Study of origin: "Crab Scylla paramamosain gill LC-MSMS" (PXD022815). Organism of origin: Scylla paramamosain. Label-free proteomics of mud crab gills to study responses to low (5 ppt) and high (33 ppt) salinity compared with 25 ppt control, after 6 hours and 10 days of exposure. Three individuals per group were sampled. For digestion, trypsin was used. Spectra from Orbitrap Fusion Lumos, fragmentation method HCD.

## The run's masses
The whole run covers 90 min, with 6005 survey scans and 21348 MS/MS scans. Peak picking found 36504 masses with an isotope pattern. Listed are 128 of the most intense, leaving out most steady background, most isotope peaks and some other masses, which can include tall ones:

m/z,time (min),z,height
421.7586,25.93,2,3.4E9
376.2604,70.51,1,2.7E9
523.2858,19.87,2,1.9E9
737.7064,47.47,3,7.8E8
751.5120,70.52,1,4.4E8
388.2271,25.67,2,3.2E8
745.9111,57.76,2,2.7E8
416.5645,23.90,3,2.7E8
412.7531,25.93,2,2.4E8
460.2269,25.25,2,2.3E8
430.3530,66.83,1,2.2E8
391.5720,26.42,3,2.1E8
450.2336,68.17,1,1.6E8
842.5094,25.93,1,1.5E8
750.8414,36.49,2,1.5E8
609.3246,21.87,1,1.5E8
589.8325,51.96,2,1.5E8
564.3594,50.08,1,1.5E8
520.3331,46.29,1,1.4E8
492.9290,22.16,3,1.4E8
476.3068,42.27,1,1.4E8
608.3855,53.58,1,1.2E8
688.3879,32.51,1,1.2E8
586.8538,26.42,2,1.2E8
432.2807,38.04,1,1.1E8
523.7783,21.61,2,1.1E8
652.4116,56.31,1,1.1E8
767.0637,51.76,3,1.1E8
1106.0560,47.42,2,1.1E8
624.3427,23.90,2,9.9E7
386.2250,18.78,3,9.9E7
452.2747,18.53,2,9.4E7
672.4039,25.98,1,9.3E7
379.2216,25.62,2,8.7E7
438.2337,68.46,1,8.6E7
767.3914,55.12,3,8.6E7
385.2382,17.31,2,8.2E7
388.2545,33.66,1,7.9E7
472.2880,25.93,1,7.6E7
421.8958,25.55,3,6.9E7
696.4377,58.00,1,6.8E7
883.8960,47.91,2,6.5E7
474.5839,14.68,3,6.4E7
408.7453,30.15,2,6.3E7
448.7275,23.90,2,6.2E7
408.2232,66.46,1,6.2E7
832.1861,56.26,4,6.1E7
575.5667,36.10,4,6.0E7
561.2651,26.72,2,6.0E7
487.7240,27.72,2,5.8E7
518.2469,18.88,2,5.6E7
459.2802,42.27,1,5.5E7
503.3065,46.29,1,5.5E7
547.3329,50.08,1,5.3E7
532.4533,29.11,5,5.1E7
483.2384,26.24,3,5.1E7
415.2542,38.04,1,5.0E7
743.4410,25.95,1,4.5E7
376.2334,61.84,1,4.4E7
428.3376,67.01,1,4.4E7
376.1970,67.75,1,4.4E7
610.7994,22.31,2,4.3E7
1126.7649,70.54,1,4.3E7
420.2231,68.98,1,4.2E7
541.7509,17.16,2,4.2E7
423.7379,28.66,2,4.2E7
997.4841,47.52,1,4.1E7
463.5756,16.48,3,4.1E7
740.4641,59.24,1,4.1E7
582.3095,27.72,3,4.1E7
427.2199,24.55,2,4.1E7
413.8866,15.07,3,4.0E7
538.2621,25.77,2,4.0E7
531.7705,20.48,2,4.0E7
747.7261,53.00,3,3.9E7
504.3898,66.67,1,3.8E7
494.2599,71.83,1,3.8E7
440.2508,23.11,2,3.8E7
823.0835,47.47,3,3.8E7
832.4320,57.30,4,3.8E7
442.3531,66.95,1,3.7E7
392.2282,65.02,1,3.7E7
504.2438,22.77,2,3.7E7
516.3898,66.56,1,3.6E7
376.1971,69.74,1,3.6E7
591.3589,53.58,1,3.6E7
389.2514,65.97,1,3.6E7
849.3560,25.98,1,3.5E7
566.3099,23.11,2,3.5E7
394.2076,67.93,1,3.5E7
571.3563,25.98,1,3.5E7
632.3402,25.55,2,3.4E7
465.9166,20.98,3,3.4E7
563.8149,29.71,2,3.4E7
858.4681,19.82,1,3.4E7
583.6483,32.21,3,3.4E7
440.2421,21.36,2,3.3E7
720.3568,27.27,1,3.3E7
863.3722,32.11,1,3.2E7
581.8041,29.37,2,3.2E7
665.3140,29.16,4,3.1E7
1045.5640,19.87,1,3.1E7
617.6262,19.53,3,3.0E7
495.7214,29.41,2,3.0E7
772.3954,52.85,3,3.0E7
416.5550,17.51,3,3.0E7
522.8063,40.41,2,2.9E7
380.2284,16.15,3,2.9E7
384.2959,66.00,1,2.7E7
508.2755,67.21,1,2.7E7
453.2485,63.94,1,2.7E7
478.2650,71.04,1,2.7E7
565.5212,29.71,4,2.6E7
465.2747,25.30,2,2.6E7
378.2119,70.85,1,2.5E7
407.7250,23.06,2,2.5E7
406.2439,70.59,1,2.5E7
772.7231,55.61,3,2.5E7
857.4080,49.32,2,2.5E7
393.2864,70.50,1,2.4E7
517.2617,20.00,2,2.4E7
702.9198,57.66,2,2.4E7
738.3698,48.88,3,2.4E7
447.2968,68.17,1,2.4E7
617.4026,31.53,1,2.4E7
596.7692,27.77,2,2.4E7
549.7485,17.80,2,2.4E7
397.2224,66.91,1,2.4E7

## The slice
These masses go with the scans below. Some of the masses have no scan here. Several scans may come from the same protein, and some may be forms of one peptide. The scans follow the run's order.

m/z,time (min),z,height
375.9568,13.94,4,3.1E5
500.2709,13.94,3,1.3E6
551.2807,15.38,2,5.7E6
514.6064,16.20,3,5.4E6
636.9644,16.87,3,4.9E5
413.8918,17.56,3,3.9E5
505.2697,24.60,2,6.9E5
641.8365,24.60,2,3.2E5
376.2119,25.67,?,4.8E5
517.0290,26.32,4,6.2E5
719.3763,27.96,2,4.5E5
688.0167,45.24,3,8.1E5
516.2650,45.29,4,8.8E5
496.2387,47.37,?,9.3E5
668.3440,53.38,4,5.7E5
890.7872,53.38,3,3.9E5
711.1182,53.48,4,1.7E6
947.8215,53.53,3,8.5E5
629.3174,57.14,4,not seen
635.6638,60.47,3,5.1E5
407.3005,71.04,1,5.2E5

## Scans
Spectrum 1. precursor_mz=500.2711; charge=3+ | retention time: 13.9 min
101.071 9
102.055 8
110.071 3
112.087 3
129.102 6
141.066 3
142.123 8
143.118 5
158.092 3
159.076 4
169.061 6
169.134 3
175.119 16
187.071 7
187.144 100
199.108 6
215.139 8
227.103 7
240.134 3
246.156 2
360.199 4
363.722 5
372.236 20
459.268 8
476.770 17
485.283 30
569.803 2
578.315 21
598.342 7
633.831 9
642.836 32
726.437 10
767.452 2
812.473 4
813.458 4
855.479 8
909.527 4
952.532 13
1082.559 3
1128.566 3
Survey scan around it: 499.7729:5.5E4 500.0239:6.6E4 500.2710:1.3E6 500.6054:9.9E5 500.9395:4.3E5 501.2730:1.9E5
Peptide matches: {"TIEGEPEKRVNAR": "99%"}
Source protein: Discoidal lipoprotein and beta-glucan binding protein (A0A7T1ND56)
What each peak is: 102.055 imm. E; 112.087 imm. R-NH3; 158.092 y(1)-NH3; 159.076 int EG-CO; 169.061 int EG-H2O; 175.119 y(1); 187.071 int EG; 187.144 a(2); 199.108 int EP-CO; 215.139 b(2); 227.103 int EP; 246.156 y(2); 360.199 y(3); 363.722 y(6)-NH3 2+; 372.236 y(6) 2+; 459.268 y(4); 476.770 y(8)-NH3 2+; 485.283 y(8) 2+; 569.803 y(10)-NH3 2+; 578.315 y(10) 2+; 598.342 y(5)-NH3; 633.831 y(11)-H2O 2+; 642.836 y(11) 2+; 726.437 y(6)-NH3; 855.479 y(7)-NH3; 952.532 y(8)-NH3

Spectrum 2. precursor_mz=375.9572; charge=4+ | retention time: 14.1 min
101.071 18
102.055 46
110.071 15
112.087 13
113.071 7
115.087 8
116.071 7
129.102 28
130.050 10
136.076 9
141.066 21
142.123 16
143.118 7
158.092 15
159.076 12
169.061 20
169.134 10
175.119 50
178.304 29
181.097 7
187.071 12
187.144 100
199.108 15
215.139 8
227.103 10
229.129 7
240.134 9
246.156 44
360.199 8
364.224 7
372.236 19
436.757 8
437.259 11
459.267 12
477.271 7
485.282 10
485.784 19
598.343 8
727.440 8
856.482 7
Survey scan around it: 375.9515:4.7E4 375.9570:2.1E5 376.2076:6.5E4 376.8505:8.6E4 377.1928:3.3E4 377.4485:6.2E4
Peptide matches: {"TIEGEPEKRVNAR picked at isotope +2": "99%"}
Source protein: Discoidal lipoprotein and beta-glucan binding protein (A0A7T1ND56)
What each peak is: 102.055 imm. E; 112.087 imm. R-NH3; 158.092 y(1)-NH3; 159.076 int EG-CO; 169.061 int EG-H2O; 175.119 y(1); 187.071 int EG; 187.144 a(2); 199.108 int EP-CO; 215.139 b(2); 227.103 int EP; 229.129 y(2)-NH3; 246.156 y(2); 360.199 y(3); 372.236 y(6) 2+; 436.757 y(7) 2+; 437.259 y(7) 2+ isotope; 459.267 y(4); 485.282 y(8) 2+; 485.784 y(8) 2+ isotope; 598.343 y(5)-NH3

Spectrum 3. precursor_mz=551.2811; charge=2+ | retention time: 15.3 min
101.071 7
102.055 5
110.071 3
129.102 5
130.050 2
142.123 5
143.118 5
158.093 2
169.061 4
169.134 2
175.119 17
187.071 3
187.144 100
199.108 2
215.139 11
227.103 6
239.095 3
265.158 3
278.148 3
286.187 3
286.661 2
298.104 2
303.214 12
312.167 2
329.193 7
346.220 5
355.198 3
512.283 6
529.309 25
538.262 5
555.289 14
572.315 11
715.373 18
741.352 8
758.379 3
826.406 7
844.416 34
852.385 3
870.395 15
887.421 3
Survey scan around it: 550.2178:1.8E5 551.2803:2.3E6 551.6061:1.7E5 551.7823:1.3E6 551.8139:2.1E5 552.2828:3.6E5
Peptide matches: {"[Carbamyl]-TIEGEPEKR": "60%", "TIEGEPEK[Carbamyl]R": "10%"}
The fragments leave the site open.
Source protein: Discoidal lipoprotein and beta-glucan binding protein (A0A7T1ND56), if the peptide is right
What each peak is for the leading candidate: 102.055 imm. E; 158.093 y(1)-NH3; 175.119 y(1); 265.158 y(4) 2+; 286.187 y(2)-NH3; 303.214 y(2); 355.198 int PEK; 512.283 y(4)-NH3; 529.309 y(4); 715.373 y(6); 826.406 y(7)-H2O; 844.416 y(7)

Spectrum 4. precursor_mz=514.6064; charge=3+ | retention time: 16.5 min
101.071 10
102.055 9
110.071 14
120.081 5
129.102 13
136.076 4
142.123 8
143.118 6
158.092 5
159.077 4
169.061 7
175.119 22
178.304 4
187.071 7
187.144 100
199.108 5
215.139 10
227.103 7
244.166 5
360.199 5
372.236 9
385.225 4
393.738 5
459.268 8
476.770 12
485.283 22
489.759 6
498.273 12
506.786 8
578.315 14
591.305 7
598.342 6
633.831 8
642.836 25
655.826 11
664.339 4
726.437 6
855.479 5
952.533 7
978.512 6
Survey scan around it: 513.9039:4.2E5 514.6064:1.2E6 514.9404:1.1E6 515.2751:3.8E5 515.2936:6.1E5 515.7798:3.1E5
Relative to scan 1, this peptide measures about 43.01 Da heavier. The peaks in common include that scan's y(1), y(3), y(4), y(6) 2+, y(8) 2+, y(10) 2+ and y(11) 2+.
Peptide matches: {"[Carbamyl]-TIEGEPEKRVNAR": "70%"}
Source protein: Discoidal lipoprotein and beta-glucan binding protein (A0A7T1ND56), if the peptide is right
What each peak is: 102.055 imm. E; 158.092 y(1)-NH3; 175.119 y(1); 360.199 y(3); 372.236 y(6) 2+; 459.268 y(4); 476.770 y(8)-NH3 2+; 485.283 y(8) 2+; 578.315 y(10) 2+; 598.342 y(5)-NH3; 633.831 y(11)-H2O 2+; 642.836 y(11) 2+; 726.437 y(6)-NH3; 855.479 y(7)-NH3; 952.533 y(8)-NH3

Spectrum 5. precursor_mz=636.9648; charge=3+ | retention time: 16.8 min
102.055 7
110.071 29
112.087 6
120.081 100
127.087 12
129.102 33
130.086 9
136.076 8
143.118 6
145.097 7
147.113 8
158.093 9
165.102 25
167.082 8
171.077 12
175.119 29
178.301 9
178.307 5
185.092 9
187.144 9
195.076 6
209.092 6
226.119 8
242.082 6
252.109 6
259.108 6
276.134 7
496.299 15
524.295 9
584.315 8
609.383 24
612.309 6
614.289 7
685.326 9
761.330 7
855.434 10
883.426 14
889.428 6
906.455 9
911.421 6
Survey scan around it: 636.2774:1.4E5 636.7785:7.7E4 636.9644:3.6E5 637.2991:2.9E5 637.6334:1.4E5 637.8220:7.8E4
Peptide matches: {"FQM[Oxidation]TLNHDFRNNNNK": "60%"}
Source protein: Discoidal lipoprotein and beta-glucan binding protein (A0A7T1ND56), if the peptide is right
What each peak is: 110.071 imm. H; 112.087 imm. R-NH3; 120.081 imm. F; 129.102 y(1)-H2O; 130.086 y(1)-NH3; 147.113 y(1); 259.108 b(2)-NH3; 276.134 b(2); 889.428 y(7)-NH3; 906.455 y(7)

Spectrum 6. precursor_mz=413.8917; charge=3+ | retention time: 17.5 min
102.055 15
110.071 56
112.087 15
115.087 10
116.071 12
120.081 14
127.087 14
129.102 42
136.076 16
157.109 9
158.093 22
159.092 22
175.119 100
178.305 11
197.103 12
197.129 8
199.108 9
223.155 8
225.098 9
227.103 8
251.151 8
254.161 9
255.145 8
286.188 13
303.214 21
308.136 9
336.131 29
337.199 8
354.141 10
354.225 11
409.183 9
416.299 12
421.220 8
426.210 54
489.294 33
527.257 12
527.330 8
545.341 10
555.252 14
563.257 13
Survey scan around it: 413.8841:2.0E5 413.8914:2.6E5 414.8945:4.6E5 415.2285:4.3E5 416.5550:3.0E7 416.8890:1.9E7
Peptide matches: {"ESHLNAVWKR": "90%"}
Source protein: Discoidal lipoprotein and beta-glucan binding protein (A0A7T1ND56)
What each peak is: 102.055 a(1); 110.071 imm. H; 112.087 imm. R-NH3; 157.109 y(1)-H2O; 158.093 y(1)-NH3; 159.092 imm. W; 175.119 y(1); 197.103 int SH-CO; 223.155 int HL-CO; 225.098 int SH; 251.151 int HL; 286.188 y(2)-NH3; 303.214 y(2); 336.131 b(3)-H2O; 354.141 b(3); 489.294 y(3); 563.257 b(5)-H2O

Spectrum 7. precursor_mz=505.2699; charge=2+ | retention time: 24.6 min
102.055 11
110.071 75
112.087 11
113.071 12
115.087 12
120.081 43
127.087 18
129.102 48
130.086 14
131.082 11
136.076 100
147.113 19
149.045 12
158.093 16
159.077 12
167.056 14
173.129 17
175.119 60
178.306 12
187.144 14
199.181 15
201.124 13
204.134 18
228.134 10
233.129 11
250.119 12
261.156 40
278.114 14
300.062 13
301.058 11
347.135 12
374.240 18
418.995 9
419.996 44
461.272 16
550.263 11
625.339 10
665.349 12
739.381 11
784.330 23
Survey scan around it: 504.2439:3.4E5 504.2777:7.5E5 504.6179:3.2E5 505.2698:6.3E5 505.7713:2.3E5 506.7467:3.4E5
Peptide matches: {"GTINYSLGGK": "99%"}
Source protein: Discoidal lipoprotein and beta-glucan binding protein (A0A7T1ND56)
What each peak is: 129.102 y(1)-H2O; 130.086 y(1)-NH3; 131.082 a(2); 136.076 imm. Y; 147.113 y(1); 159.077 b(2); 204.134 y(2); 228.134 int LGG; 261.156 y(3); 374.240 y(4); 461.272 y(5)

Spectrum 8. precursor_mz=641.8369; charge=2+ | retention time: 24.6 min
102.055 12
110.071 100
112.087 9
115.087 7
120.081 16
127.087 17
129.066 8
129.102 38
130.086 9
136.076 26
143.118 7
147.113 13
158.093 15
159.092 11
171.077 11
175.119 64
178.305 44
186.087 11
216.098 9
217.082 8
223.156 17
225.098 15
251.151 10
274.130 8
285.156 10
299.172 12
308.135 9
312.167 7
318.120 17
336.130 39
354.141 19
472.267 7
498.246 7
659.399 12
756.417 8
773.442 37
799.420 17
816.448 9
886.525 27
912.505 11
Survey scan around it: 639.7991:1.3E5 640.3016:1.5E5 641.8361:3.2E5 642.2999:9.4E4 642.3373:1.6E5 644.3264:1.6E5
Peptide matches: unidentified

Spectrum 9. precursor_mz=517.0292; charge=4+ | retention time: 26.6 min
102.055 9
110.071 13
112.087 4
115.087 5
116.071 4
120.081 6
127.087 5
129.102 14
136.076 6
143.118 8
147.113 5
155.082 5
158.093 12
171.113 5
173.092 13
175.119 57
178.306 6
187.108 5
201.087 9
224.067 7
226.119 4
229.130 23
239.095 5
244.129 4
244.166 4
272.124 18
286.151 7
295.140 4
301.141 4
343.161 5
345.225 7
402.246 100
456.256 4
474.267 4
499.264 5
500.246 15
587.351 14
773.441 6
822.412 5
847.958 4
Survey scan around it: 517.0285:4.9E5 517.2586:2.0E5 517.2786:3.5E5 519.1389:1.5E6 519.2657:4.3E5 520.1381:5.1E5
Peptide matches: {"AEAVIGERESHLNAVWKR": "90%"}
Source protein: Discoidal lipoprotein and beta-glucan binding protein (A0A7T1ND56)
What each peak is: 102.055 imm. E; 110.071 imm. H; 112.087 imm. R-NH3; 158.093 y(1)-NH3; 173.092 a(2); 175.119 y(1); 201.087 b(2); 244.129 a(3); 272.124 b(3); 456.256 int IGER; 773.441 y(6); 847.958 y(14) 2+

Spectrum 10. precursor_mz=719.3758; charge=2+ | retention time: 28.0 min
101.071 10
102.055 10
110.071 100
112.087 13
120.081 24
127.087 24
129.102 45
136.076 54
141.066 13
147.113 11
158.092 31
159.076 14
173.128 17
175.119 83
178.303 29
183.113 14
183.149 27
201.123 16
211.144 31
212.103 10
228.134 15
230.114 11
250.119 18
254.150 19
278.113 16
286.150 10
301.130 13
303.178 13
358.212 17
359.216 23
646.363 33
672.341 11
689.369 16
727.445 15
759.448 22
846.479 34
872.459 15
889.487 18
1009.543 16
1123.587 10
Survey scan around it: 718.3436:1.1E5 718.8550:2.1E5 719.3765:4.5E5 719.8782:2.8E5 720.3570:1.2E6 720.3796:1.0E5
Peptide matches: no peptide assigned

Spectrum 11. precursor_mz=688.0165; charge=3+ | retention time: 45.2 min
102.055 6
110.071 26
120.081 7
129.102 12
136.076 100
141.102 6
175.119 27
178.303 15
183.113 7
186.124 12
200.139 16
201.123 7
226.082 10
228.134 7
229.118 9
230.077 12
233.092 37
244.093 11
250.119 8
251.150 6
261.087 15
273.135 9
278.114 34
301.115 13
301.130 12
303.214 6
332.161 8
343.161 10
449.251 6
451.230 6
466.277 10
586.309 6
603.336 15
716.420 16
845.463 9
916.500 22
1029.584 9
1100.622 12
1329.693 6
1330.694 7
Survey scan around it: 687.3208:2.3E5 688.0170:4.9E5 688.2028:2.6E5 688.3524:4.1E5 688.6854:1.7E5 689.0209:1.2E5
Peptide matches: {"YNVENINDALAEIHYKR": "99%"}
Source protein: Discoidal lipoprotein and beta-glucan binding protein (A0A7T1ND56)
What each peak is: 102.055 imm. E; 110.071 imm. H; 136.076 imm. Y; 175.119 y(1); 200.139 int NI-CO; 201.123 int VE-CO; 226.082 int EN-H2O; 228.134 int NI; 229.118 int VE; 230.077 int ND; 244.093 int EN; 250.119 a(2); 251.150 int IH; 261.087 b(2)-NH3; 273.135 int HY-CO; 278.114 b(2); 301.115 int NDA; 301.130 int HY; 303.214 y(2); 343.161 int NVE; 449.251 y(3)-NH3; 451.230 int AEIH; 466.277 y(3); 586.309 y(4)-NH3; 603.336 y(4); 716.420 y(5); 845.463 y(6); 916.500 y(7); 1029.584 y(8); 1100.622 y(9); 1329.693 y(11); 1330.694 y(11) isotope

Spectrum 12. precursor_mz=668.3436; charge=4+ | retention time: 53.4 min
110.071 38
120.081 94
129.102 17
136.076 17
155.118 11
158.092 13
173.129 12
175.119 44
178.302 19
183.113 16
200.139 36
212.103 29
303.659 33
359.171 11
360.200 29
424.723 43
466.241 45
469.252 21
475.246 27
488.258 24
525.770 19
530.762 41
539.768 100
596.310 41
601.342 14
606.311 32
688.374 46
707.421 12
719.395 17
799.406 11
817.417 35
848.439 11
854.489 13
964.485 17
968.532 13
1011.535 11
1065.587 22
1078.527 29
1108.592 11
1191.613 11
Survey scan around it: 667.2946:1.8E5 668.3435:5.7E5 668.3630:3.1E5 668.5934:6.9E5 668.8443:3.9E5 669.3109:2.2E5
Peptide matches: {"RTPNHLETELVLDSTFESLQNAR": "99%"}
Source protein: Discoidal lipoprotein and beta-glucan binding protein (A0A7T1ND56)
What each peak is: 110.071 imm. H; 120.081 imm. F; 158.092 y(1)-NH3; 175.119 y(1); 212.103 int PN; 303.659 b(5) 2+; 360.200 y(3); 424.723 b(7) 2+; 466.241 b(8)-H2O 2+; 469.252 b(4); 475.246 b(8) 2+; 488.258 y(4); 530.762 b(9)-H2O 2+; 539.768 b(9) 2+; 596.310 b(10) 2+; 601.342 y(5); 606.311 b(5); 688.374 y(6); 719.395 b(6); 799.406 y(7)-H2O; 817.417 y(7); 848.439 b(7); 964.485 y(8); 1078.527 b(9); 1191.613 b(10)

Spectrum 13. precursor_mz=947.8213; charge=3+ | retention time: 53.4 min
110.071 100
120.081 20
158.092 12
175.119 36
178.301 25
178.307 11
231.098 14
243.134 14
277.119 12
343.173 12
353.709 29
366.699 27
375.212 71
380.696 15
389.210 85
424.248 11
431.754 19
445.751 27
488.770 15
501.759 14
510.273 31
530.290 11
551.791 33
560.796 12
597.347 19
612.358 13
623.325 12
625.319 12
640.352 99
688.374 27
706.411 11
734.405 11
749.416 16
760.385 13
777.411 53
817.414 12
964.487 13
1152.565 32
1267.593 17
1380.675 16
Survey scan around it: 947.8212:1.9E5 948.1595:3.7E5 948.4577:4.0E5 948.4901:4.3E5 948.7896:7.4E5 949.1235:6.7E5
Compared with scan 12, this peptide measures about 171.10 Da heavier. Shared peaks include that scan's y(1), y(6), y(7) and y(8). Shifted by that mass, divided by the ion's charge: scan 12's b(4) to 640.352 (b(5) here), b(5) to 777.411 (b(6) here), b(5) 2+ to 389.210 (b(6) 2+ here), b(7) 2+ to 510.273 (b(8) 2+ here), b(8) 2+ to 560.796 (b(9) 2+ here).
Peptide matches: {"K[Carbamyl]RTPNHLETELVLDSTFESLQNAR": "65%", "[Carbamyl]-KRTPNHLETELVLDSTFESLQNAR": "25%"}
The fragments leave the site open.
Source protein: Discoidal lipoprotein and beta-glucan binding protein (A0A7T1ND56)
What each peak is for the leading candidate: 110.071 imm. H; 120.081 imm. F; 158.092 y(1)-NH3; 175.119 y(1); 231.098 int ET; 243.134 int LE; 277.119 int FE; 343.173 y(3)-NH3; 380.696 b(6)-NH3 2+; 389.210 b(6) 2+; 445.751 b(7) 2+; 501.759 b(8)-NH3 2+; 510.273 b(8) 2+; 551.791 b(9)-H2O 2+; 560.796 b(9) 2+; 612.358 a(5); 623.325 b(5)-NH3; 625.319 b(10) 2+; 640.352 b(5); 688.374 y(6); 749.416 a(6); 760.385 b(6)-NH3; 777.411 b(6); 817.414 y(7); 964.487 y(8); 1152.565 y(10); 1267.593 y(11); 1380.675 y(12)

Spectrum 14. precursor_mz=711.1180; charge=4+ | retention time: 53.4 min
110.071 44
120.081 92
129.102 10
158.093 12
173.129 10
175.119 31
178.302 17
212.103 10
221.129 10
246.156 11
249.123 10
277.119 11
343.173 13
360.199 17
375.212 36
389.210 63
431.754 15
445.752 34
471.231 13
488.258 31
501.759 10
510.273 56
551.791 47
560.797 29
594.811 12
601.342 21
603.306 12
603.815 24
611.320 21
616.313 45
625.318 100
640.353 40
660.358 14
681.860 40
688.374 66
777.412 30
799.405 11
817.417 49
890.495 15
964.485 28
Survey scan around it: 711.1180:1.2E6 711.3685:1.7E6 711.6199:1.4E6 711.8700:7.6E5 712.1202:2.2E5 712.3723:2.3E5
Relative to scan 12, this peptide measures about 171.10 Da heavier. Recurring here: scan 12's y(1), y(3), y(4), y(5), y(6), y(7) and y(8). Moved by the same mass, divided by the ion's charge: that scan's b(4) to 640.353 (b(5) here), b(5) to 777.412 (b(6) here), b(5) 2+ to 389.210 (b(6) 2+ here), b(6) to 890.495 (b(7) here), b(7) 2+ to 510.273 (b(8) 2+ here).
Peptide matches: {"K[Carbamyl]RTPNHLETELVLDSTFESLQNAR": "50%", "[Carbamyl]-KRTPNHLETELVLDSTFESLQNAR": "35%"}
The fragments leave the site open.
Source protein: Discoidal lipoprotein and beta-glucan binding protein (A0A7T1ND56)
What each peak is for the leading candidate: 110.071 imm. H; 120.081 imm. F; 158.093 y(1)-NH3; 175.119 y(1); 212.103 int PN; 221.129 int TF-CO; 246.156 y(2); 249.123 int TF; 277.119 int FE; 343.173 y(3)-NH3; 360.199 y(3); 389.210 b(6) 2+; 445.752 b(7) 2+; 471.231 y(4)-NH3; 488.258 y(4); 501.759 b(8)-NH3 2+; 510.273 b(8) 2+; 551.791 b(9)-H2O 2+; 560.797 b(9) 2+; 601.342 y(5); 616.313 b(10)-H2O 2+; 625.318 b(10) 2+; 640.353 b(5); 681.860 b(11) 2+; 688.374 y(6); 777.412 b(6); 799.405 y(7)-H2O; 817.417 y(7); 890.495 b(7); 964.485 y(8)

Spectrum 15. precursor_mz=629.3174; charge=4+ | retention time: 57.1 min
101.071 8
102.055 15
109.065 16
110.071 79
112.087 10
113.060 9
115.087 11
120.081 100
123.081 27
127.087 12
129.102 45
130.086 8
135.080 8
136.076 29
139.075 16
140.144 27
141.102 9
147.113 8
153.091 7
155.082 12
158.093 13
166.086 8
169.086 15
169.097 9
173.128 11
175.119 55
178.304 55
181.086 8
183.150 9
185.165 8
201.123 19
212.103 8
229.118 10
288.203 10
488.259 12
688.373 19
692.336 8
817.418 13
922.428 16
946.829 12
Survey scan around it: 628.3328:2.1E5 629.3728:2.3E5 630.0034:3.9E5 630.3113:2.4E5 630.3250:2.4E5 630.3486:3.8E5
Compared with scan 12, the neutral mass is about 156.10 Da lighter. Shared peaks include scan 12's y(1), y(4), y(6) and y(7). Moved by the same mass: that scan's b(7) to 692.336 (b(6) here), b(9) to 922.428 (b(8) here).
Peptide matches: {"TPNHLETELVLDSTFESLQNAR": "90%"}
Source protein: Discoidal lipoprotein and beta-glucan binding protein (A0A7T1ND56)
What each peak is: 101.071 imm. Q; 102.055 imm. E; 110.071 imm. H; 112.087 imm. R-NH3; 120.081 imm. F; 158.093 y(1)-NH3; 173.128 int SL-CO; 175.119 y(1); 201.123 int SL; 212.103 int PN; 229.118 int LD; 488.259 y(4); 688.373 y(6); 692.336 b(6); 817.418 y(7); 922.428 b(8)

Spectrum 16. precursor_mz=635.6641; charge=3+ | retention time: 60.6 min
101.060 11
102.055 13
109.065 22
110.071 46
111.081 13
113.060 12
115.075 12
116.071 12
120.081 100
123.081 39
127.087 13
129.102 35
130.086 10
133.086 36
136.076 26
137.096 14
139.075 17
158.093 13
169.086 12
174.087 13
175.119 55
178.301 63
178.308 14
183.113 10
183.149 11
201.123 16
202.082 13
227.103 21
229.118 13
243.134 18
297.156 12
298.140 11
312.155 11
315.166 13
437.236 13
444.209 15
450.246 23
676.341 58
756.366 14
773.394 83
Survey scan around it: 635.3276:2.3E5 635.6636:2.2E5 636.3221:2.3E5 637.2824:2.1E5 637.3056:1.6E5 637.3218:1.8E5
Peptide matches: {"NSIEVELSFLPPEFQR": "90%"}
Source protein: Discoidal lipoprotein and beta-glucan binding protein (A0A7T1ND56)
What each peak is: 102.055 imm. E; 120.081 imm. F; 158.093 y(1)-NH3; 174.087 a(2); 175.119 y(1); 183.113 int SI-H2O; 201.123 int SI; 202.082 b(2); 227.103 int PE; 229.118 int EV; 243.134 int IE; 297.156 b(3)-H2O; 298.140 b(3)-NH3; 315.166 b(3); 437.236 int LPPE; 444.209 b(4); 450.246 y(3); 676.341 y(5); 756.366 y(6)-NH3; 773.394 y(6)

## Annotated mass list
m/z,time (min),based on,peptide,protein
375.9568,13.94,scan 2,TIEGEPEKRVNAR picked at isotope +2,Discoidal lipoprotein and beta-glucan binding protein (A0A7T1ND56)
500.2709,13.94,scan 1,TIEGEPEKRVNAR,Discoidal lipoprotein and beta-glucan binding protein (A0A7T1ND56)
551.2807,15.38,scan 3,[Carbamyl]-TIEGEPEKR (uncertain),"Discoidal lipoprotein and beta-glucan binding protein (A0A7T1ND56), if the peptide is right"
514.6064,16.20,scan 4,[Carbamyl]-TIEGEPEKRVNAR (uncertain),"Discoidal lipoprotein and beta-glucan binding protein (A0A7T1ND56), if the peptide is right"
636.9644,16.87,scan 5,FQM[Oxidation]TLNHDFRNNNNK (uncertain),"Discoidal lipoprotein and beta-glucan binding protein (A0A7T1ND56), if the peptide is right"
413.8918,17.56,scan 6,ESHLNAVWKR,Discoidal lipoprotein and beta-glucan binding protein (A0A7T1ND56)
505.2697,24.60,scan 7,GTINYSLGGK,Discoidal lipoprotein and beta-glucan binding protein (A0A7T1ND56)
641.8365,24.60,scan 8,unassigned,-
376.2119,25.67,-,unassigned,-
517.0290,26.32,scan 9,AEAVIGERESHLNAVWKR,Discoidal lipoprotein and beta-glucan binding protein (A0A7T1ND56)
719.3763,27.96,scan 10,unassigned,-
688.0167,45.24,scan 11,YNVENINDALAEIHYKR,Discoidal lipoprotein and beta-glucan binding protein (A0A7T1ND56)
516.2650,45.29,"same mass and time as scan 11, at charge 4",YNVENINDALAEIHYKR,Discoidal lipoprotein and beta-glucan binding protein (A0A7T1ND56)
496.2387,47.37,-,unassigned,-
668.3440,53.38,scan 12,RTPNHLETELVLDSTFESLQNAR,Discoidal lipoprotein and beta-glucan binding protein (A0A7T1ND56)
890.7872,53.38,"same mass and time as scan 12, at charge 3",RTPNHLETELVLDSTFESLQNAR,Discoidal lipoprotein and beta-glucan binding protein (A0A7T1ND56)
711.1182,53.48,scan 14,K[Carbamyl]RTPNHLETELVLDSTFESLQNAR (site uncertain),Discoidal lipoprotein and beta-glucan binding protein (A0A7T1ND56)
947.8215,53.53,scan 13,K[Carbamyl]RTPNHLETELVLDSTFESLQNAR (site uncertain),Discoidal lipoprotein and beta-glucan binding protein (A0A7T1ND56)
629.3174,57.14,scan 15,TPNHLETELVLDSTFESLQNAR,Discoidal lipoprotein and beta-glucan binding protein (A0A7T1ND56)
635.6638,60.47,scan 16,NSIEVELSFLPPEFQR,Discoidal lipoprotein and beta-glucan binding protein (A0A7T1ND56)
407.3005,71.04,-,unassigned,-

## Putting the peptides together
- Scans 1, 2, 6, 7, 9, 11, 12, 13, 14, 15 and 16: 9 peptides of Discoidal lipoprotein and beta-glucan binding protein (A0A7T1ND56). These scans cover residues 3585-3600, 3619-3636, 3663-3692, 3696-3719 and 3770-3779 of its 4831 residues. Scans 3, 4 and 5 may belong here too.